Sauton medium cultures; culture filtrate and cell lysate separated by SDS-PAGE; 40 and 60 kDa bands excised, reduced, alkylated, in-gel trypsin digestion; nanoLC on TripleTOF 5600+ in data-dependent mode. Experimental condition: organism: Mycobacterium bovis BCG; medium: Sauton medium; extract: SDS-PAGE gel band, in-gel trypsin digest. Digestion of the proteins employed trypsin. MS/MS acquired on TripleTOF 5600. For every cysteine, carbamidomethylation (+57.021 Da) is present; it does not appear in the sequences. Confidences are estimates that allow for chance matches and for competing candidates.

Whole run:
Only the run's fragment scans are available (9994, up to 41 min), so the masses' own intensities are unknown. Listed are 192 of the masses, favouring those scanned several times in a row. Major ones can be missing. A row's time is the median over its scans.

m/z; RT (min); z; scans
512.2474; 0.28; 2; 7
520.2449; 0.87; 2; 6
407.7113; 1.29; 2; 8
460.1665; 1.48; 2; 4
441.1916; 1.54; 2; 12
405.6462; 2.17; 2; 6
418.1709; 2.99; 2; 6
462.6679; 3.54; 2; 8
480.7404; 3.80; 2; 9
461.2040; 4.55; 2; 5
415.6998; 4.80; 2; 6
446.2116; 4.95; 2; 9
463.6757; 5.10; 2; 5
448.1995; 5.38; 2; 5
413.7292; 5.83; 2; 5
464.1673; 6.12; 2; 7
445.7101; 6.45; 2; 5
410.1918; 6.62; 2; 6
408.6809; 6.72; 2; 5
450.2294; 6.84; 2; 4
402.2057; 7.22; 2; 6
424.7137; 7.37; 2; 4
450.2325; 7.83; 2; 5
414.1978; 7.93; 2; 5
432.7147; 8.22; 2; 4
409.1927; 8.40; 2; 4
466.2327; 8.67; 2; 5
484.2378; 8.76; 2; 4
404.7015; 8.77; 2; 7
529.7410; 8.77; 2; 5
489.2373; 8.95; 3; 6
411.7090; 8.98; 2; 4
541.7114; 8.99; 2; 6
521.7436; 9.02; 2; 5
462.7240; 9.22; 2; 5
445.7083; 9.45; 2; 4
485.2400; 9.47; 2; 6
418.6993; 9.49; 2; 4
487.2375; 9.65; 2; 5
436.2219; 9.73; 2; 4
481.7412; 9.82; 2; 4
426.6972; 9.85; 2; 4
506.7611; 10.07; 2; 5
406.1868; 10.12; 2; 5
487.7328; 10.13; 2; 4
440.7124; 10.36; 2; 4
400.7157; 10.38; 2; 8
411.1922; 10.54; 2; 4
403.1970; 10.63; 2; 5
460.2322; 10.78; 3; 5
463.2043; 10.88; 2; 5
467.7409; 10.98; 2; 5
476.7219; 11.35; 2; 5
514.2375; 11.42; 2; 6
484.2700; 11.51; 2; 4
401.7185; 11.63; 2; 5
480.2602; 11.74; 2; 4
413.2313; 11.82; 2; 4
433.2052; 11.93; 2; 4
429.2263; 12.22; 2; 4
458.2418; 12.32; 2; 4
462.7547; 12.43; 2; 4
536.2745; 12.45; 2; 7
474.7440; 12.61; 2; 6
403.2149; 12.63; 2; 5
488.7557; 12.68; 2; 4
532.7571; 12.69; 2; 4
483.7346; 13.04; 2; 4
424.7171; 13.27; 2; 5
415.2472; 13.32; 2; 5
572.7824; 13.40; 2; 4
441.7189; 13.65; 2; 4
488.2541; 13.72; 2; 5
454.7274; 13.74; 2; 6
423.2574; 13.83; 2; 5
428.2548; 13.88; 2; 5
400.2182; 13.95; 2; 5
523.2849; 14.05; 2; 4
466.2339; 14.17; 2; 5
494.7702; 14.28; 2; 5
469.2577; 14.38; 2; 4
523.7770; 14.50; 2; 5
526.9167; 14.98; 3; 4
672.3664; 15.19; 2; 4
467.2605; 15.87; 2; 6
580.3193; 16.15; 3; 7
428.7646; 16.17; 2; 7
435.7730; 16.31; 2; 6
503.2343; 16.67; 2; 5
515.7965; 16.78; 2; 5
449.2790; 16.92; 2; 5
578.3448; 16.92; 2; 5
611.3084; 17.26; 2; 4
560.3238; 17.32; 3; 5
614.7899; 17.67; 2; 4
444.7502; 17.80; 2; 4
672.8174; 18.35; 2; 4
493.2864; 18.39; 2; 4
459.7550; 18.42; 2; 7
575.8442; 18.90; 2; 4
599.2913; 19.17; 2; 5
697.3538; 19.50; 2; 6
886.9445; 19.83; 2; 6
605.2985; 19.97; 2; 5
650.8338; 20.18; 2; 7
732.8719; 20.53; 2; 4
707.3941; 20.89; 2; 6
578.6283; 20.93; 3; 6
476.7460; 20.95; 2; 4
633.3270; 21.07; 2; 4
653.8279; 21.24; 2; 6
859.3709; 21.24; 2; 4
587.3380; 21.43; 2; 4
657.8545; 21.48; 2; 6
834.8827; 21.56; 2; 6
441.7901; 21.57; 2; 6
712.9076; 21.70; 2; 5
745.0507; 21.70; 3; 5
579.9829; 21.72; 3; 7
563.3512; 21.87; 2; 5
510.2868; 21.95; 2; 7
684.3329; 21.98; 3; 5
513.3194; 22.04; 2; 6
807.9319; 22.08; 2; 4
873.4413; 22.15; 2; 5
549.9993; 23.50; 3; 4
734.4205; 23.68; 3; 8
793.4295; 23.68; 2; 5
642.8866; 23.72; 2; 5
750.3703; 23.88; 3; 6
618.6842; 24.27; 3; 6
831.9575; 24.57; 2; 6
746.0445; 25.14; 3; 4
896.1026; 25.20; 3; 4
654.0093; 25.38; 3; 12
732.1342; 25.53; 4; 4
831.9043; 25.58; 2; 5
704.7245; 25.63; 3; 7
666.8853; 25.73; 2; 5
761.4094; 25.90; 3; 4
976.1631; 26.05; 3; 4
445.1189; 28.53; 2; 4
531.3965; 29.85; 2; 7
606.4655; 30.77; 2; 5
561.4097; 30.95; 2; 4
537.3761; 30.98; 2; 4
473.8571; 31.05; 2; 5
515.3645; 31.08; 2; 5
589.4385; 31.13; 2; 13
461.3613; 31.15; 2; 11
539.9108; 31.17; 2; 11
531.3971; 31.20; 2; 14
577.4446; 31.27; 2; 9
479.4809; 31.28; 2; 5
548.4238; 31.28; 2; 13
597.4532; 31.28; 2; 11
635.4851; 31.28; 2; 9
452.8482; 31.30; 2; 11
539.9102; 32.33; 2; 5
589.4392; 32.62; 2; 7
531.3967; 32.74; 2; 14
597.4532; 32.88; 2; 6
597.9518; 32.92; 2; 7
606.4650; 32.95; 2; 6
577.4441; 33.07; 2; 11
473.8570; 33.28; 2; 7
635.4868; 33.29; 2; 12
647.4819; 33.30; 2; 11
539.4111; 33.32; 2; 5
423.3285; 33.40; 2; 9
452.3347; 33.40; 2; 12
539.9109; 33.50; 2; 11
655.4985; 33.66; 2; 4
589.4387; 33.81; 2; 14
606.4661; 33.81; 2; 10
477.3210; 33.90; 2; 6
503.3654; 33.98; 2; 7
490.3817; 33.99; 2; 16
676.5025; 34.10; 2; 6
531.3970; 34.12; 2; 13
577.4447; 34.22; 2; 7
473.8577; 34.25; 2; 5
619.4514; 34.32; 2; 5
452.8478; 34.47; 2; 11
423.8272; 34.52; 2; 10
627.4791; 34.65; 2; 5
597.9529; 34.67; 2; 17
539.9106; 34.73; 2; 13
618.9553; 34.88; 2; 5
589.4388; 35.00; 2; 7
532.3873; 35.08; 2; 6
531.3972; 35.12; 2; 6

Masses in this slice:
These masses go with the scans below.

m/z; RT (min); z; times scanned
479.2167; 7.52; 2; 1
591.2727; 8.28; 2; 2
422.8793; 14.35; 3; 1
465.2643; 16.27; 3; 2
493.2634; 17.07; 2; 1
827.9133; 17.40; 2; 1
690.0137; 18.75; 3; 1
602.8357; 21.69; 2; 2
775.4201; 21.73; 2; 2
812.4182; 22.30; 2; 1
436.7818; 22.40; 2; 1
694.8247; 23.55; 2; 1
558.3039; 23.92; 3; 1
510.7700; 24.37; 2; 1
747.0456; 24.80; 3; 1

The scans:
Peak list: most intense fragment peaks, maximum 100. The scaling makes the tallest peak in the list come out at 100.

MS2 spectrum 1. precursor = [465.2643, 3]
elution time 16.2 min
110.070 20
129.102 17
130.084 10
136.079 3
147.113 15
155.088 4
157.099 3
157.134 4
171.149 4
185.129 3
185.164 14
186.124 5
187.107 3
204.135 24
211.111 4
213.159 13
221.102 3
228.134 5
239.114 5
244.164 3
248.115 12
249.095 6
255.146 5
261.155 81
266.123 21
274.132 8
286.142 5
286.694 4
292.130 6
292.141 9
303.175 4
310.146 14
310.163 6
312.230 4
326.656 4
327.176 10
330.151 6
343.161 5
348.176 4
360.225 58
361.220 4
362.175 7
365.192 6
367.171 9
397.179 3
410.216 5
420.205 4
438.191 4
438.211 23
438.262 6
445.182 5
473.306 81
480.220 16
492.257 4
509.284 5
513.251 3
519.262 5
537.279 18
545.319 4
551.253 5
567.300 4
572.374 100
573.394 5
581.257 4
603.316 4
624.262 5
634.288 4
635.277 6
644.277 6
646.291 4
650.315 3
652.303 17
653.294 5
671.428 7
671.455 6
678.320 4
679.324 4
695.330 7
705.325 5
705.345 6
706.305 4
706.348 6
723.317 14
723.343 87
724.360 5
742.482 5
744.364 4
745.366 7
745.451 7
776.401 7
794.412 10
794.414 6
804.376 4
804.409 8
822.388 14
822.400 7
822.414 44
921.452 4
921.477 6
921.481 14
Ion assignments: H immonium 110.070; y(1)-H2O 129.102; y(1)-NH3 130.084; y(1) 147.113; int. VG 157.099; int. VL-CO 185.164; y(2)-H2O 186.124; y(2)-NH3 187.107; y(2) 204.135; int. VL 213.159; int. TH-H2O 221.102; int. QV 228.134; int. TH 239.114; y(3) 261.155; int. HQ 266.123; int. VDA 286.142; y(6)++ 286.694; b(3)-H2O 292.141; b(3) 310.146; int. VVL 312.230; b(6)++ 326.656; int. QVD 343.161; y(4) 360.225; b(7)++ 362.175; int. HQV 365.192; int. THQ 367.171; a(4) 410.216; b(4)-H2O 420.205; b(4) 438.211; y(5) 473.306; int. HQVD 480.220; a(5) 509.284; b(5)-H2O 519.262; b(5) 537.279; y(6) 572.374; b(6)-H2O 634.288; b(6)-NH3 635.277; b(6) 652.303; y(7) 671.455; b(7)-H2O 705.325; b(7)-NH3 706.305; b(7) 723.343; y(8) 742.482; a(8) 794.414; b(8)-H2O 804.409; b(8) 822.414; b(9) 921.481
Rank 1: ATHQVDAVVLVGGK (secure)

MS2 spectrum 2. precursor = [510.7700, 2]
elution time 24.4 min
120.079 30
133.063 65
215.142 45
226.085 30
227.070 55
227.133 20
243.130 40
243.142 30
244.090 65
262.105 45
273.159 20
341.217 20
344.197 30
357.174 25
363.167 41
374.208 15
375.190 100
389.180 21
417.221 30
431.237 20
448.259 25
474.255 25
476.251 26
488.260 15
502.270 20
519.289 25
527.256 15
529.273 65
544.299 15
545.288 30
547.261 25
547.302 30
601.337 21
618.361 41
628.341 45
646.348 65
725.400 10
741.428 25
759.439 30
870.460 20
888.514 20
Ion assignments: F immonium 120.079; y(1) 133.063; int. LE-CO 215.142; int. LE 243.130; y(2)-H2O 244.090; y(2) 262.105; int. GLAV 341.217; y(3)-H2O 357.174; b(4) 363.167; y(3) 375.190; a(5) 448.259; y(4) 474.255; b(5) 476.251; precursor-NH3++ 502.270; a(6) 519.289; b(6)-H2O 529.273; y(5) 545.288; b(6) 547.302; a(7) 618.361; b(7)-H2O 628.341; b(7) 646.348; b(8)-H2O 741.428; b(8) 759.439; b(9)-H2O 870.460
Rank 1: TGFGLAVLEN (secure)

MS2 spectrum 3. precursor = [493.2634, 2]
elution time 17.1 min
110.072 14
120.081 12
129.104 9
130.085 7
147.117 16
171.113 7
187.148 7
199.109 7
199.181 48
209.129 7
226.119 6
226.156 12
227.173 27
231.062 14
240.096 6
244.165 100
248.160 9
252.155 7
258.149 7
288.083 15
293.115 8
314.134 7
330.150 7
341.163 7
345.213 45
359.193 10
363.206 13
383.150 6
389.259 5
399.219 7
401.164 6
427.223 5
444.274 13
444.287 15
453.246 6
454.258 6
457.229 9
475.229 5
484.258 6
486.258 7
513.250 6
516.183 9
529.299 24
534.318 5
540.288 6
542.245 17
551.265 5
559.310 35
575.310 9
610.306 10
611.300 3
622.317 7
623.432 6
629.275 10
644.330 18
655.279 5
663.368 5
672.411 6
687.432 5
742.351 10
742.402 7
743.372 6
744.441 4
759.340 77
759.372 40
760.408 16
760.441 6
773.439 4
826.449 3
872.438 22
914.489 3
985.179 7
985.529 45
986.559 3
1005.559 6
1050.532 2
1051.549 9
Ion assignments: y(1)-H2O 129.104; y(1)-NH3 130.085; y(1) 147.117; a(2) 199.181; y(2)-H2O 226.156; b(2) 227.173; y(2) 244.165; int. DDG 288.083; y(3) 359.193; int. LDDG 401.164; y(4)-H2O 454.258; b(4) 457.229; precursor-H2O++ 484.258; y(5) 529.299; y(6) 644.330; b(7) 742.351; y(7) 759.340; y(8) 872.438; precursor 985.529
Rank 1: LLDDGLDPK (secure)

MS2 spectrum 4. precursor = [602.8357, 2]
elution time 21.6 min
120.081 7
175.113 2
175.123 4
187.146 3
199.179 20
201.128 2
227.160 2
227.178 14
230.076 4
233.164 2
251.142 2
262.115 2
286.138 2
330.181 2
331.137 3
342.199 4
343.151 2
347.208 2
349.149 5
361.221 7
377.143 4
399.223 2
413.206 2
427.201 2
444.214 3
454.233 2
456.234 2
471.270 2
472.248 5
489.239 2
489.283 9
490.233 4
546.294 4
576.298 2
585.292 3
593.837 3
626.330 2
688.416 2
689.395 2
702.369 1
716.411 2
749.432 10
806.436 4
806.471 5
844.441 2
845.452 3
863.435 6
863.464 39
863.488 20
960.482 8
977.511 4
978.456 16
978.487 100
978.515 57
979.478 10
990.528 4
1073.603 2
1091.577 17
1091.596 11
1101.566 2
Ion assignments: F immonium 120.081; y(1) 175.123; a(2) 199.179; b(2) 227.178; int. DGG 230.076; int. GGF 262.115; int. LDG 286.138; b(3) 342.199; y(3) 361.221; int. DGGF 377.143; b(4) 399.223; b(5) 456.234; y(4)-H2O 471.270; y(4)-NH3 472.248; y(4) 489.283; y(10)++ 546.294; b(6)-H2O 585.292; precursor-H2O++ 593.837; b(7) 716.411; y(6) 749.432; y(7) 806.436; b(8) 844.441; y(8)-H2O 845.452; y(8) 863.464; y(9)-H2O 960.482; y(9) 978.487; y(9) M+1 979.478; y(10)-H2O 1073.603; y(10) 1091.577
Rank 1: ILDGGFLQSVR (secure)

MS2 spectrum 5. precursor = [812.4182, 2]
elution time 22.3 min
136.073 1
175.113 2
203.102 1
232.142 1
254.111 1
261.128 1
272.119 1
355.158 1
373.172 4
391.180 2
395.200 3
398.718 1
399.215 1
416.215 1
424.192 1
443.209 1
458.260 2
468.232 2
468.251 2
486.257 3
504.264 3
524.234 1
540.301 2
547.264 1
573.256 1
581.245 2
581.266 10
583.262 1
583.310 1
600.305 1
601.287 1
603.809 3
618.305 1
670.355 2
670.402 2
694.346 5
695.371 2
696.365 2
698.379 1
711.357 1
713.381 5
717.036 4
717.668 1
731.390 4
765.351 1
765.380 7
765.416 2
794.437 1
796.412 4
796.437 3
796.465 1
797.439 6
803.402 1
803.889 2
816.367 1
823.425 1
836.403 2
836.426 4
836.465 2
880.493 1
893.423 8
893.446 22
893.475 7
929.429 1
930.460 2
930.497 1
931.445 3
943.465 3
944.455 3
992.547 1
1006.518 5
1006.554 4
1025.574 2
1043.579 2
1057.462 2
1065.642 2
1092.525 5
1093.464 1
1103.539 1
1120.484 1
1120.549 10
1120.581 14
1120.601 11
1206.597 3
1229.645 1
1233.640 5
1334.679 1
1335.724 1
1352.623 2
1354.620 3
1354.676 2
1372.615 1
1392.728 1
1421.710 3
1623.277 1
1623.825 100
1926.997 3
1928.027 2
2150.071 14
Ion assignments: Y immonium 136.073; y(1) 175.113; b(2) 203.102; y(2) 232.142; b(3)-H2O 272.119; b(4)-H2O 373.172; b(4) 391.180; y(3) 395.200; int. STIN 416.215; b(5)-H2O 486.257; b(5) 504.264; y(4) 524.234; y(5) 581.266; b(6)-H2O 600.305; b(6)-NH3 601.287; b(6) 618.305; y(6) 694.346; y(14)++ 711.357; b(7)-H2O 713.381; b(7) 731.390; y(7) 765.380; precursor-H2O++ 803.402; precursor-NH3++ 803.889; y(8) 836.426; y(9) 893.446; b(10) 930.497; y(10) 1006.518; b(11)-H2O 1025.574; b(11) 1043.579; y(11)-NH3 1103.539; y(11) 1120.581; b(13) 1229.645; y(12) 1233.640; y(13) 1334.679; b(14) 1392.728; y(14) 1421.710; precursor 1623.825
Rank 1: TTSTINLGAALGEYGR (secure)

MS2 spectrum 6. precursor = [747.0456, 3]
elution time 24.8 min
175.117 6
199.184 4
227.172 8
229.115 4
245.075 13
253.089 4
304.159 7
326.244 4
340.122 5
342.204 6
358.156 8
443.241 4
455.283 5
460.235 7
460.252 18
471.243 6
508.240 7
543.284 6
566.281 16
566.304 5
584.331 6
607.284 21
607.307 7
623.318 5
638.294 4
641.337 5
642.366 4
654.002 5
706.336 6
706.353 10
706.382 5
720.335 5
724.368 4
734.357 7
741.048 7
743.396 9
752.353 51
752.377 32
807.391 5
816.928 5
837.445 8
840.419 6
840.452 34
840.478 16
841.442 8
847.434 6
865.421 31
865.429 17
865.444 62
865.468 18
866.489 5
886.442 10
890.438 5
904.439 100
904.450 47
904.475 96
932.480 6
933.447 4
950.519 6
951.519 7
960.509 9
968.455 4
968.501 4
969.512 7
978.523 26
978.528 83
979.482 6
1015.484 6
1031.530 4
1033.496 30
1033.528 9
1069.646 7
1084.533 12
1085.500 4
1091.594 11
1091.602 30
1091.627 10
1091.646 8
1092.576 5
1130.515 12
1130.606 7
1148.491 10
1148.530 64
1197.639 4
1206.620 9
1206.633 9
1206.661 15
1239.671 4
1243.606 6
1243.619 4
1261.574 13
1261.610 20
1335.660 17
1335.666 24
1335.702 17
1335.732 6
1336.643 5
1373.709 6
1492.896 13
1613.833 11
Ion assignments: y(1) 175.117; b(2) 253.089; y(2) 304.159; b(3) 340.122; int. LLD 342.204; int. LDE 358.156; int. LLLD 455.283; y(4) 460.252; int. LLDE 471.243; y(9)-H2O++ 508.240; y(5)-CH4SO 543.284; b(5) 566.304; y(5) 607.284; b(6) 623.318; y(6) 706.353; a(7) 724.368; b(7)-H2O 734.357; precursor-H2O+++ 741.048; y(7)-CH4SO 743.396; b(7) 752.353; y(7) 807.391; b(15)++ 816.928; y(15)++ 837.445; y(8)-CH4SO 840.452; y(8)-CH4SO M+1 841.442; b(8)-H2O 847.434; b(8) 865.444; y(8)-H2O 886.442; b(16)++ 890.438; y(8) 904.450; y(17)++ 950.519; b(9)-H2O 960.509; b(18)++ 968.501; b(9) 978.523; y(9)-H2O 1015.484; y(9) 1033.496; y(10)-CH4SO 1084.533; b(10) 1091.602; y(10)-H2O 1130.515; y(10) 1148.530; b(11) 1206.633; y(11)-H2O 1243.606; y(11) 1261.610; b(12) 1335.666
Rank 1: HDSLLGELLLDEPTVM[+15.9949]GVER (secure)

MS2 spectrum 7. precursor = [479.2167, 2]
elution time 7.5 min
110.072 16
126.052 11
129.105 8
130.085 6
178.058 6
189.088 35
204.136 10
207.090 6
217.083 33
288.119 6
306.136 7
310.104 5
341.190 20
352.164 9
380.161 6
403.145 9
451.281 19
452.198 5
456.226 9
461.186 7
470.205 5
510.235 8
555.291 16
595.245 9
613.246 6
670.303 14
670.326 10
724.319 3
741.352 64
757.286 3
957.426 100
Ion assignments: H immonium 110.072; y(1)-H2O 129.105; y(1)-NH3 130.085; a(2) 189.088; y(2) 204.136; b(2) 217.083; b(3) 288.119; y(3) 341.190; int. VDH 352.164; b(4) 403.145; y(4) 456.226; precursor-H2O++ 470.205; y(5) 555.291; y(6) 670.326; y(7)-NH3 724.319; y(7) 741.352; precursor 957.426
Rank 1: SEADVDHGK (secure)

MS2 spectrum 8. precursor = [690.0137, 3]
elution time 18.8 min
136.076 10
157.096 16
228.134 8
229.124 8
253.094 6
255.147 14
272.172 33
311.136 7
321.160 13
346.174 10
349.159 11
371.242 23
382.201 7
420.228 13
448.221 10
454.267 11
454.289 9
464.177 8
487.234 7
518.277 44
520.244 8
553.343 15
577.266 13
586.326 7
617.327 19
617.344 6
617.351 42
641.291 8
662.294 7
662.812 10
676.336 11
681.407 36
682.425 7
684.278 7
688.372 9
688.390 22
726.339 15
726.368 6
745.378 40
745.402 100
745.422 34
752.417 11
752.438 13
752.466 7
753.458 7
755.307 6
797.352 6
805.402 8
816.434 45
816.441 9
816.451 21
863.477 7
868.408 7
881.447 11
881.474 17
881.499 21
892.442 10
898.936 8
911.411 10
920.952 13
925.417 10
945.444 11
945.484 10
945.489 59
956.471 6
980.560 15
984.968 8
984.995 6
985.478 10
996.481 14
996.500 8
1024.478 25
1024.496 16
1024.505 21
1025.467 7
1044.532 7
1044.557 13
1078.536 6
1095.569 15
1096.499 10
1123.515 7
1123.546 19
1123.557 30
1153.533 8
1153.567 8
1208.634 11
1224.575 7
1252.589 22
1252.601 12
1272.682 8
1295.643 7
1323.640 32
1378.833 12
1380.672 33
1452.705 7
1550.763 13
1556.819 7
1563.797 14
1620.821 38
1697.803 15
Ion assignments: Y immonium 136.076; b(2) 157.096; b(3) 228.134; int. HD 253.094; y(2)-NH3 255.147; y(2) 272.172; int. VM[+15.9949]V 346.174; int. GPGH 349.159; y(3) 371.242; a(5) 420.228; b(5) 448.221; b(6)-H2O 487.234; y(4) 518.277; y(5)-CH4SO 553.343; y(5) 617.344; y(7)-CH4SO 681.407; y(6) 688.390; b(16)++ 726.339; y(7) 745.402; y(8)-CH4SO 752.438; y(8) 816.441; y(9)-CH4SO 881.474; y(17)++ 892.442; b(19)++ 898.936; b(10) 911.411; y(18)++ 920.952; y(9) 945.484; y(19)++ 956.471; y(10)-CH4SO 980.560; y(20)++ 984.995; a(11) 996.500; b(11) 1024.478; b(11) M+1 1025.467; y(10) 1044.557; a(12) 1095.569; b(12) 1123.557; b(13) 1252.601; y(12) 1272.682; a(14) 1295.643; b(14) 1323.640; b(15) 1380.672; b(17) 1550.763; y(16)-CH4SO 1556.819; y(15) 1563.797; y(16) 1620.821; b(18) 1697.803
Rank 1: VGAGYGPGHDLVEAGAVM[+15.9949]VPR (secure)

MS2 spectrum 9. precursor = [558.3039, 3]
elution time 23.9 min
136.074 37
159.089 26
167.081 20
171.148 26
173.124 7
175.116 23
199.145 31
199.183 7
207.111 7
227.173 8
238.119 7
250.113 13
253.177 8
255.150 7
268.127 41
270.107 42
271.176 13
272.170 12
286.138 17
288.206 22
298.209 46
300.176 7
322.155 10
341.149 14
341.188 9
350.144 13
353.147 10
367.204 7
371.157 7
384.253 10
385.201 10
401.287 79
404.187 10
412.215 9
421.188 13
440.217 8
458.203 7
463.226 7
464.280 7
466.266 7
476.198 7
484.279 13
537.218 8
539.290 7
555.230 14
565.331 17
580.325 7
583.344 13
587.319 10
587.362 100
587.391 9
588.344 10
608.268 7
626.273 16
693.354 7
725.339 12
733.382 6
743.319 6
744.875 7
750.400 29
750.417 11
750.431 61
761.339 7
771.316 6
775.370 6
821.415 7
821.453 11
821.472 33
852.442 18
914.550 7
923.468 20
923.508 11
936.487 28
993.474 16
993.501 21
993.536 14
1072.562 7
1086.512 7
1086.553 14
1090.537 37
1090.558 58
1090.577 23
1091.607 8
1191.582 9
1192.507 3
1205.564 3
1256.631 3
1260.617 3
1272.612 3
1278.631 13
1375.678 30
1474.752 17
Ion assignments: Y immonium 136.074; W immonium 159.089; a(2) 171.148; y(1) 175.116; b(2) 199.145; int. LL-CO 199.183; int. LL 227.173; int. PST-H2O 268.127; int. PGD 270.107; y(2)-NH3 271.176; int. PST 286.138; y(2) 288.206; b(3) 298.209; int. YW-CO 322.155; int. PGDA 341.149; int. YW 350.144; y(5)-NH3++ 367.204; int. TPGD 371.157; y(3)-NH3 384.253; int. VPST 385.201; y(3) 401.287; int. AYW 421.188; int. PSTPG 440.217; int. YWL 463.226; b(5)-H2O 464.280; int. PSTPGD 555.230; b(6)-H2O 565.331; b(6) 583.344; y(10)-H2O++ 587.319; y(4) 587.362; y(5)-NH3 733.382; y(5) 750.431; y(6) 821.472; b(9) 852.442; b(10) 923.468; y(7) 936.487; y(8) 993.501; y(9)-H2O 1072.562; b(11) 1086.553; y(9) 1090.577; y(10) 1191.582; y(11)-H2O 1260.617; b(12) 1272.612; y(11) 1278.631; y(12) 1375.678; y(13) 1474.752
Rank 1: VVVPSTPGDAYWLLR (secure)

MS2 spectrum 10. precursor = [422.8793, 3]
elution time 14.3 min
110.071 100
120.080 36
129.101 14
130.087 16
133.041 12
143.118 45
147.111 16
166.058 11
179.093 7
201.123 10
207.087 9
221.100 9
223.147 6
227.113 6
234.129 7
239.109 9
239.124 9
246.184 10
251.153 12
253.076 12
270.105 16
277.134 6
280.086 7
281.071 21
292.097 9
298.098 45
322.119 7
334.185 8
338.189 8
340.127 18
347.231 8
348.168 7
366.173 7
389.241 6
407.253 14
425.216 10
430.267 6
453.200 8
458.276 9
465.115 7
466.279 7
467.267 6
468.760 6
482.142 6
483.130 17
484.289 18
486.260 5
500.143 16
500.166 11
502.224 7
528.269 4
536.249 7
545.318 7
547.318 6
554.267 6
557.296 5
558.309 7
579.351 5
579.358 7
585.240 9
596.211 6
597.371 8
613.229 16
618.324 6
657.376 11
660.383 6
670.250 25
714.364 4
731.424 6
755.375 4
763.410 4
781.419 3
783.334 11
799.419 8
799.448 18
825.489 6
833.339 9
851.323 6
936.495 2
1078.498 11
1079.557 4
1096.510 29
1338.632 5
Ion assignments: no ion series assigned
Rank 1: no reliable match

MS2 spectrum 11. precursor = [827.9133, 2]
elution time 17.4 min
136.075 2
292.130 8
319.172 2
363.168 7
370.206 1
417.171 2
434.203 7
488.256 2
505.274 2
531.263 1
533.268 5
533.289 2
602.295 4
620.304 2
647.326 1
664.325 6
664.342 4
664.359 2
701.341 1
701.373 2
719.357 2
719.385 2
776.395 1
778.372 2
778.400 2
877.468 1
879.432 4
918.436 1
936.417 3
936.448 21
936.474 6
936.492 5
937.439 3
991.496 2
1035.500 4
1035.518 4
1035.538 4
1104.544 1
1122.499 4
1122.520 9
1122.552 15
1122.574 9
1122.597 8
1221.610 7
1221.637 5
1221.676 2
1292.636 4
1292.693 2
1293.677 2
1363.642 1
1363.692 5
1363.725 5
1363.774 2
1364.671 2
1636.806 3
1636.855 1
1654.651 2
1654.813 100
Ion assignments: Y immonium 136.075; b(2) 292.130; y(3) 319.172; b(3) 363.168; int. QAAV 370.206; b(4)-NH3 417.171; b(4) 434.203; a(5) 505.274; b(5) 533.268; b(6)-H2O 602.295; b(6) 620.304; y(6)-NH3 647.326; y(6) 664.342; b(7)-H2O 701.373; b(7) 719.385; b(8) 776.395; y(7) 778.372; y(8) 879.432; y(9)-H2O 918.436; y(9) 936.448; y(9) M+1 937.439; b(10) 991.496; y(10) 1035.518; y(11)-H2O 1104.544; y(11) 1122.552; y(12) 1221.610; y(13) 1292.636; y(14) 1363.692; precursor 1654.813
Rank 1: YQAAVSVGTNPTFSGR (secure)

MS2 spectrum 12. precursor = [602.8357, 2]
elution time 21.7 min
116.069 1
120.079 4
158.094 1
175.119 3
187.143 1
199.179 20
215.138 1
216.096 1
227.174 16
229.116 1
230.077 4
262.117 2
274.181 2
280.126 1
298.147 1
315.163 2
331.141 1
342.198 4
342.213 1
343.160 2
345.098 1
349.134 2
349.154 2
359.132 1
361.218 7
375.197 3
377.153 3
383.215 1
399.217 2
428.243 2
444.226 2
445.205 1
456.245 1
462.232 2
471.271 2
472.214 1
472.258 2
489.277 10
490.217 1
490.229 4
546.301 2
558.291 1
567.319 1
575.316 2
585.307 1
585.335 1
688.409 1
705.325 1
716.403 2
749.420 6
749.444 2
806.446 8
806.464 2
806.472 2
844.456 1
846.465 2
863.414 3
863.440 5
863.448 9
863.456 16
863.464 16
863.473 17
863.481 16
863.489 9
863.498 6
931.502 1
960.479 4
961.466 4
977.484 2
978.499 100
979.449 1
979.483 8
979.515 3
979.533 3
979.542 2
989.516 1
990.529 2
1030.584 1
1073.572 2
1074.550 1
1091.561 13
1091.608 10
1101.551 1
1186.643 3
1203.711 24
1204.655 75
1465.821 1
Same precursor as scan 4 and at about the same time. Recurring here: scan 4's y(1), y(3), y(4), y(6), y(7), y(8), y(9) and y(10)++.
Ion assignments: F immonium 120.079; y(1)-NH3 158.094; y(1) 175.119; a(2) 199.179; int. QS 216.096; b(2) 227.174; int. LD 229.116; int. DGG 230.077; int. GGF 262.117; y(2) 274.181; int. QSV 315.163; b(3) 342.198; int. LDGG 343.160; y(3) 361.218; int. GGFL 375.197; b(4) 399.217; b(5) 456.245; y(4)-H2O 471.271; y(4)-NH3 472.258; y(4) 489.277; y(10)++ 546.301; b(6)-H2O 585.307; y(5)-NH3 585.335; a(7) 688.409; b(7) 716.403; y(6) 749.420; y(7) 806.446; b(8) 844.456; y(8)-NH3 846.465; y(8) 863.473; b(9) 931.502; y(9)-H2O 960.479; y(9)-NH3 961.466; y(9) 978.499; y(9) M+1 979.515; b(10) 1030.584; y(10)-H2O 1073.572; y(10)-NH3 1074.550; y(10) 1091.608; precursor 1204.655
Rank 1: ILDGGFLQSVR (secure)

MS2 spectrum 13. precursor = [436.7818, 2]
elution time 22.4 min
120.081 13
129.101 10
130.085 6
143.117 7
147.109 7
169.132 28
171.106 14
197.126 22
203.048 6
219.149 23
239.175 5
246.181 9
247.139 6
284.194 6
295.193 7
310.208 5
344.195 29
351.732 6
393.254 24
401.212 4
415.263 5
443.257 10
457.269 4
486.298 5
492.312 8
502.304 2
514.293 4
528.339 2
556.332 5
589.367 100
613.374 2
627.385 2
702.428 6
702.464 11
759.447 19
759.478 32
Ion assignments: F immonium 120.081; y(1)-H2O 129.101; y(1)-NH3 130.085; a(2) 143.117; y(1) 147.109; int. PV-CO 169.132; int. PV 197.126; int. VF-CO 219.149; y(2) 246.181; int. VF 247.139; b(3) 284.194; y(5)++ 295.193; int. LPV 310.208; int. PVF 344.195; y(6)++ 351.732; y(3) 393.254; y(4) 492.312; y(5) 589.367; b(6) 627.385; y(6) 702.464; y(7) 759.478
Rank 1: LGLPVFVK (secure)

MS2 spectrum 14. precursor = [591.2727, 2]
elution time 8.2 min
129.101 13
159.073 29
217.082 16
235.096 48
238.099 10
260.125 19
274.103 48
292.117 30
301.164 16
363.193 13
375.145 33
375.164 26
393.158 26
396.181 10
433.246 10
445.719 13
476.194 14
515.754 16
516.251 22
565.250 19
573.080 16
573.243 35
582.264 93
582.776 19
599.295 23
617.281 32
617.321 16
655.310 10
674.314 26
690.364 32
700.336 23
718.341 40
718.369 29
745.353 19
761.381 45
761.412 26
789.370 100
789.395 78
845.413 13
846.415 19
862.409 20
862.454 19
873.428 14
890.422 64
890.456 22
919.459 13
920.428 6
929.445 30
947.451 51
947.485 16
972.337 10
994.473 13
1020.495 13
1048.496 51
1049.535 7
Ion assignments: int. AS 159.073; y(2)-H2O 217.082; y(2) 235.096; int. GTT 260.125; y(3)-H2O 274.103; y(3) 292.117; b(3) 301.164; y(4)-H2O 375.145; y(4) 393.158; b(10)++ 445.719; b(12)-H2O++ 515.754; b(6) 516.251; y(6) 565.250; precursor-H2O++ 582.264; precursor-NH3++ 582.776; b(7)-H2O 599.295; b(7) 617.281; b(8)-H2O 700.336; b(8) 718.341; a(9) 761.381; b(9) 789.395; b(10)-NH3 873.428; b(10) 890.422; a(11) 919.459; y(11)-H2O 920.428; b(11)-H2O 929.445; b(11) 947.451; a(12) 1020.495; b(12) 1048.496
Rank 1: RSGASGTTATGTD (secure)

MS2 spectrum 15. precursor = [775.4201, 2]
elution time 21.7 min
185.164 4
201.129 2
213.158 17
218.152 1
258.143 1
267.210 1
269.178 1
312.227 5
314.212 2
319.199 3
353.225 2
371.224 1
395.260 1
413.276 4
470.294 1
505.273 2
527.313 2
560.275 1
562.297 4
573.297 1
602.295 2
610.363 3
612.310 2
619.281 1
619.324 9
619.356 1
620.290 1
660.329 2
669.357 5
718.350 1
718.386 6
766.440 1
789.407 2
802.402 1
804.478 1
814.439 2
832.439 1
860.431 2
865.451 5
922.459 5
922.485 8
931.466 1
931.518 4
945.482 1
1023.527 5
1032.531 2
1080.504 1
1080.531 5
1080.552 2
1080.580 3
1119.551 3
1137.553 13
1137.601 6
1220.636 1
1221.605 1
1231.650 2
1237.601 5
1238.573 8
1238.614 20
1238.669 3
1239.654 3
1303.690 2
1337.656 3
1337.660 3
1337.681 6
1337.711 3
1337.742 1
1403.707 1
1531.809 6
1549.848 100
Ion assignments: a(2) 185.164; y(2)-NH3 201.129; b(2) 213.158; y(2) 218.152; int. VTG 258.143; b(3) 312.227; int. LVT 314.212; y(3) 319.199; int. LVTG 371.224; b(4)-H2O 395.260; b(4) 413.276; b(5) 470.294; y(4) 505.273; b(6) 527.313; y(12)-H2O++ 560.275; y(5) 562.297; y(6)-NH3 602.295; b(7)-H2O 610.363; y(6) 619.324; y(14)-H2O++ 660.329; y(14)++ 669.357; y(7) 718.386; precursor-H2O++ 766.440; b(9)-H2O 814.439; b(9) 832.439; y(8) 865.451; y(9) 922.485; b(10) 931.518; y(10) 1023.527; y(11) 1080.552; y(12)-H2O 1119.551; y(12) 1137.553; y(13)-H2O 1220.636; y(13)-NH3 1221.605; b(13) 1231.650; y(13) 1238.614; y(14) 1337.681; b(15) 1403.707; precursor 1549.848
Rank 1: VLVTGGTGFVGGWTAK (secure)

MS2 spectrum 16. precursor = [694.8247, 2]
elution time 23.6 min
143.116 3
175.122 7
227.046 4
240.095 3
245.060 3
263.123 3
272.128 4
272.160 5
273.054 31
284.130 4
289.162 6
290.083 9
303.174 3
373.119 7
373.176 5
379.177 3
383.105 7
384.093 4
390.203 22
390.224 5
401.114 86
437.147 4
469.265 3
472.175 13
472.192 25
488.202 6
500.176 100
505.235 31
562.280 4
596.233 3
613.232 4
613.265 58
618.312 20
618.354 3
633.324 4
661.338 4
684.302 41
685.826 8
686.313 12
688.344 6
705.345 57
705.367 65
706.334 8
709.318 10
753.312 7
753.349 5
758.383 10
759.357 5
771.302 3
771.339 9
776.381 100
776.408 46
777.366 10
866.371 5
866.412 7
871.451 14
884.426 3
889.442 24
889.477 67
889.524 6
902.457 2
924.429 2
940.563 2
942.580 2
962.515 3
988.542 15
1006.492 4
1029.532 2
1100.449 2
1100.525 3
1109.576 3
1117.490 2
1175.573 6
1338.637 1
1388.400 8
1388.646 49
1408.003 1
Ion assignments: y(1) 175.122; y(6)-NH3++ 373.176; precursor-H2O++ 685.826; precursor-NH3++ 686.313; b(8)-NH3 1100.449; b(8) 1117.490; precursor 1388.646
Rank 1: FCRYFDVEPR (uncertain)

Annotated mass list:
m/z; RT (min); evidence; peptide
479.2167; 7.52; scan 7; SEADVDHGK
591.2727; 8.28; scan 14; RSGASGTTATGTD
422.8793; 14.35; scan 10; no label
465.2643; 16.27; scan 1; ATHQVDAVVLVGGK
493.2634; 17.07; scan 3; LLDDGLDPK
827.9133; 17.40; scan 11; YQAAVSVGTNPTFSGR
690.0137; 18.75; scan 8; VGAGYGPGHDLVEAGAVM[+15.9949]VPR
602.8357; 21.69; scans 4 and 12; ILDGGFLQSVR
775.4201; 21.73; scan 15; VLVTGGTGFVGGWTAK
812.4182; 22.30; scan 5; TTSTINLGAALGEYGR
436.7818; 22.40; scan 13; LGLPVFVK
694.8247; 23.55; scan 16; FCRYFDVEPR (uncertain)
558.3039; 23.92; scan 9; VVVPSTPGDAYWLLR
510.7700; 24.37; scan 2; TGFGLAVLEN
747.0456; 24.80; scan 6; HDSLLGELLLDEPTVM[+15.9949]GVER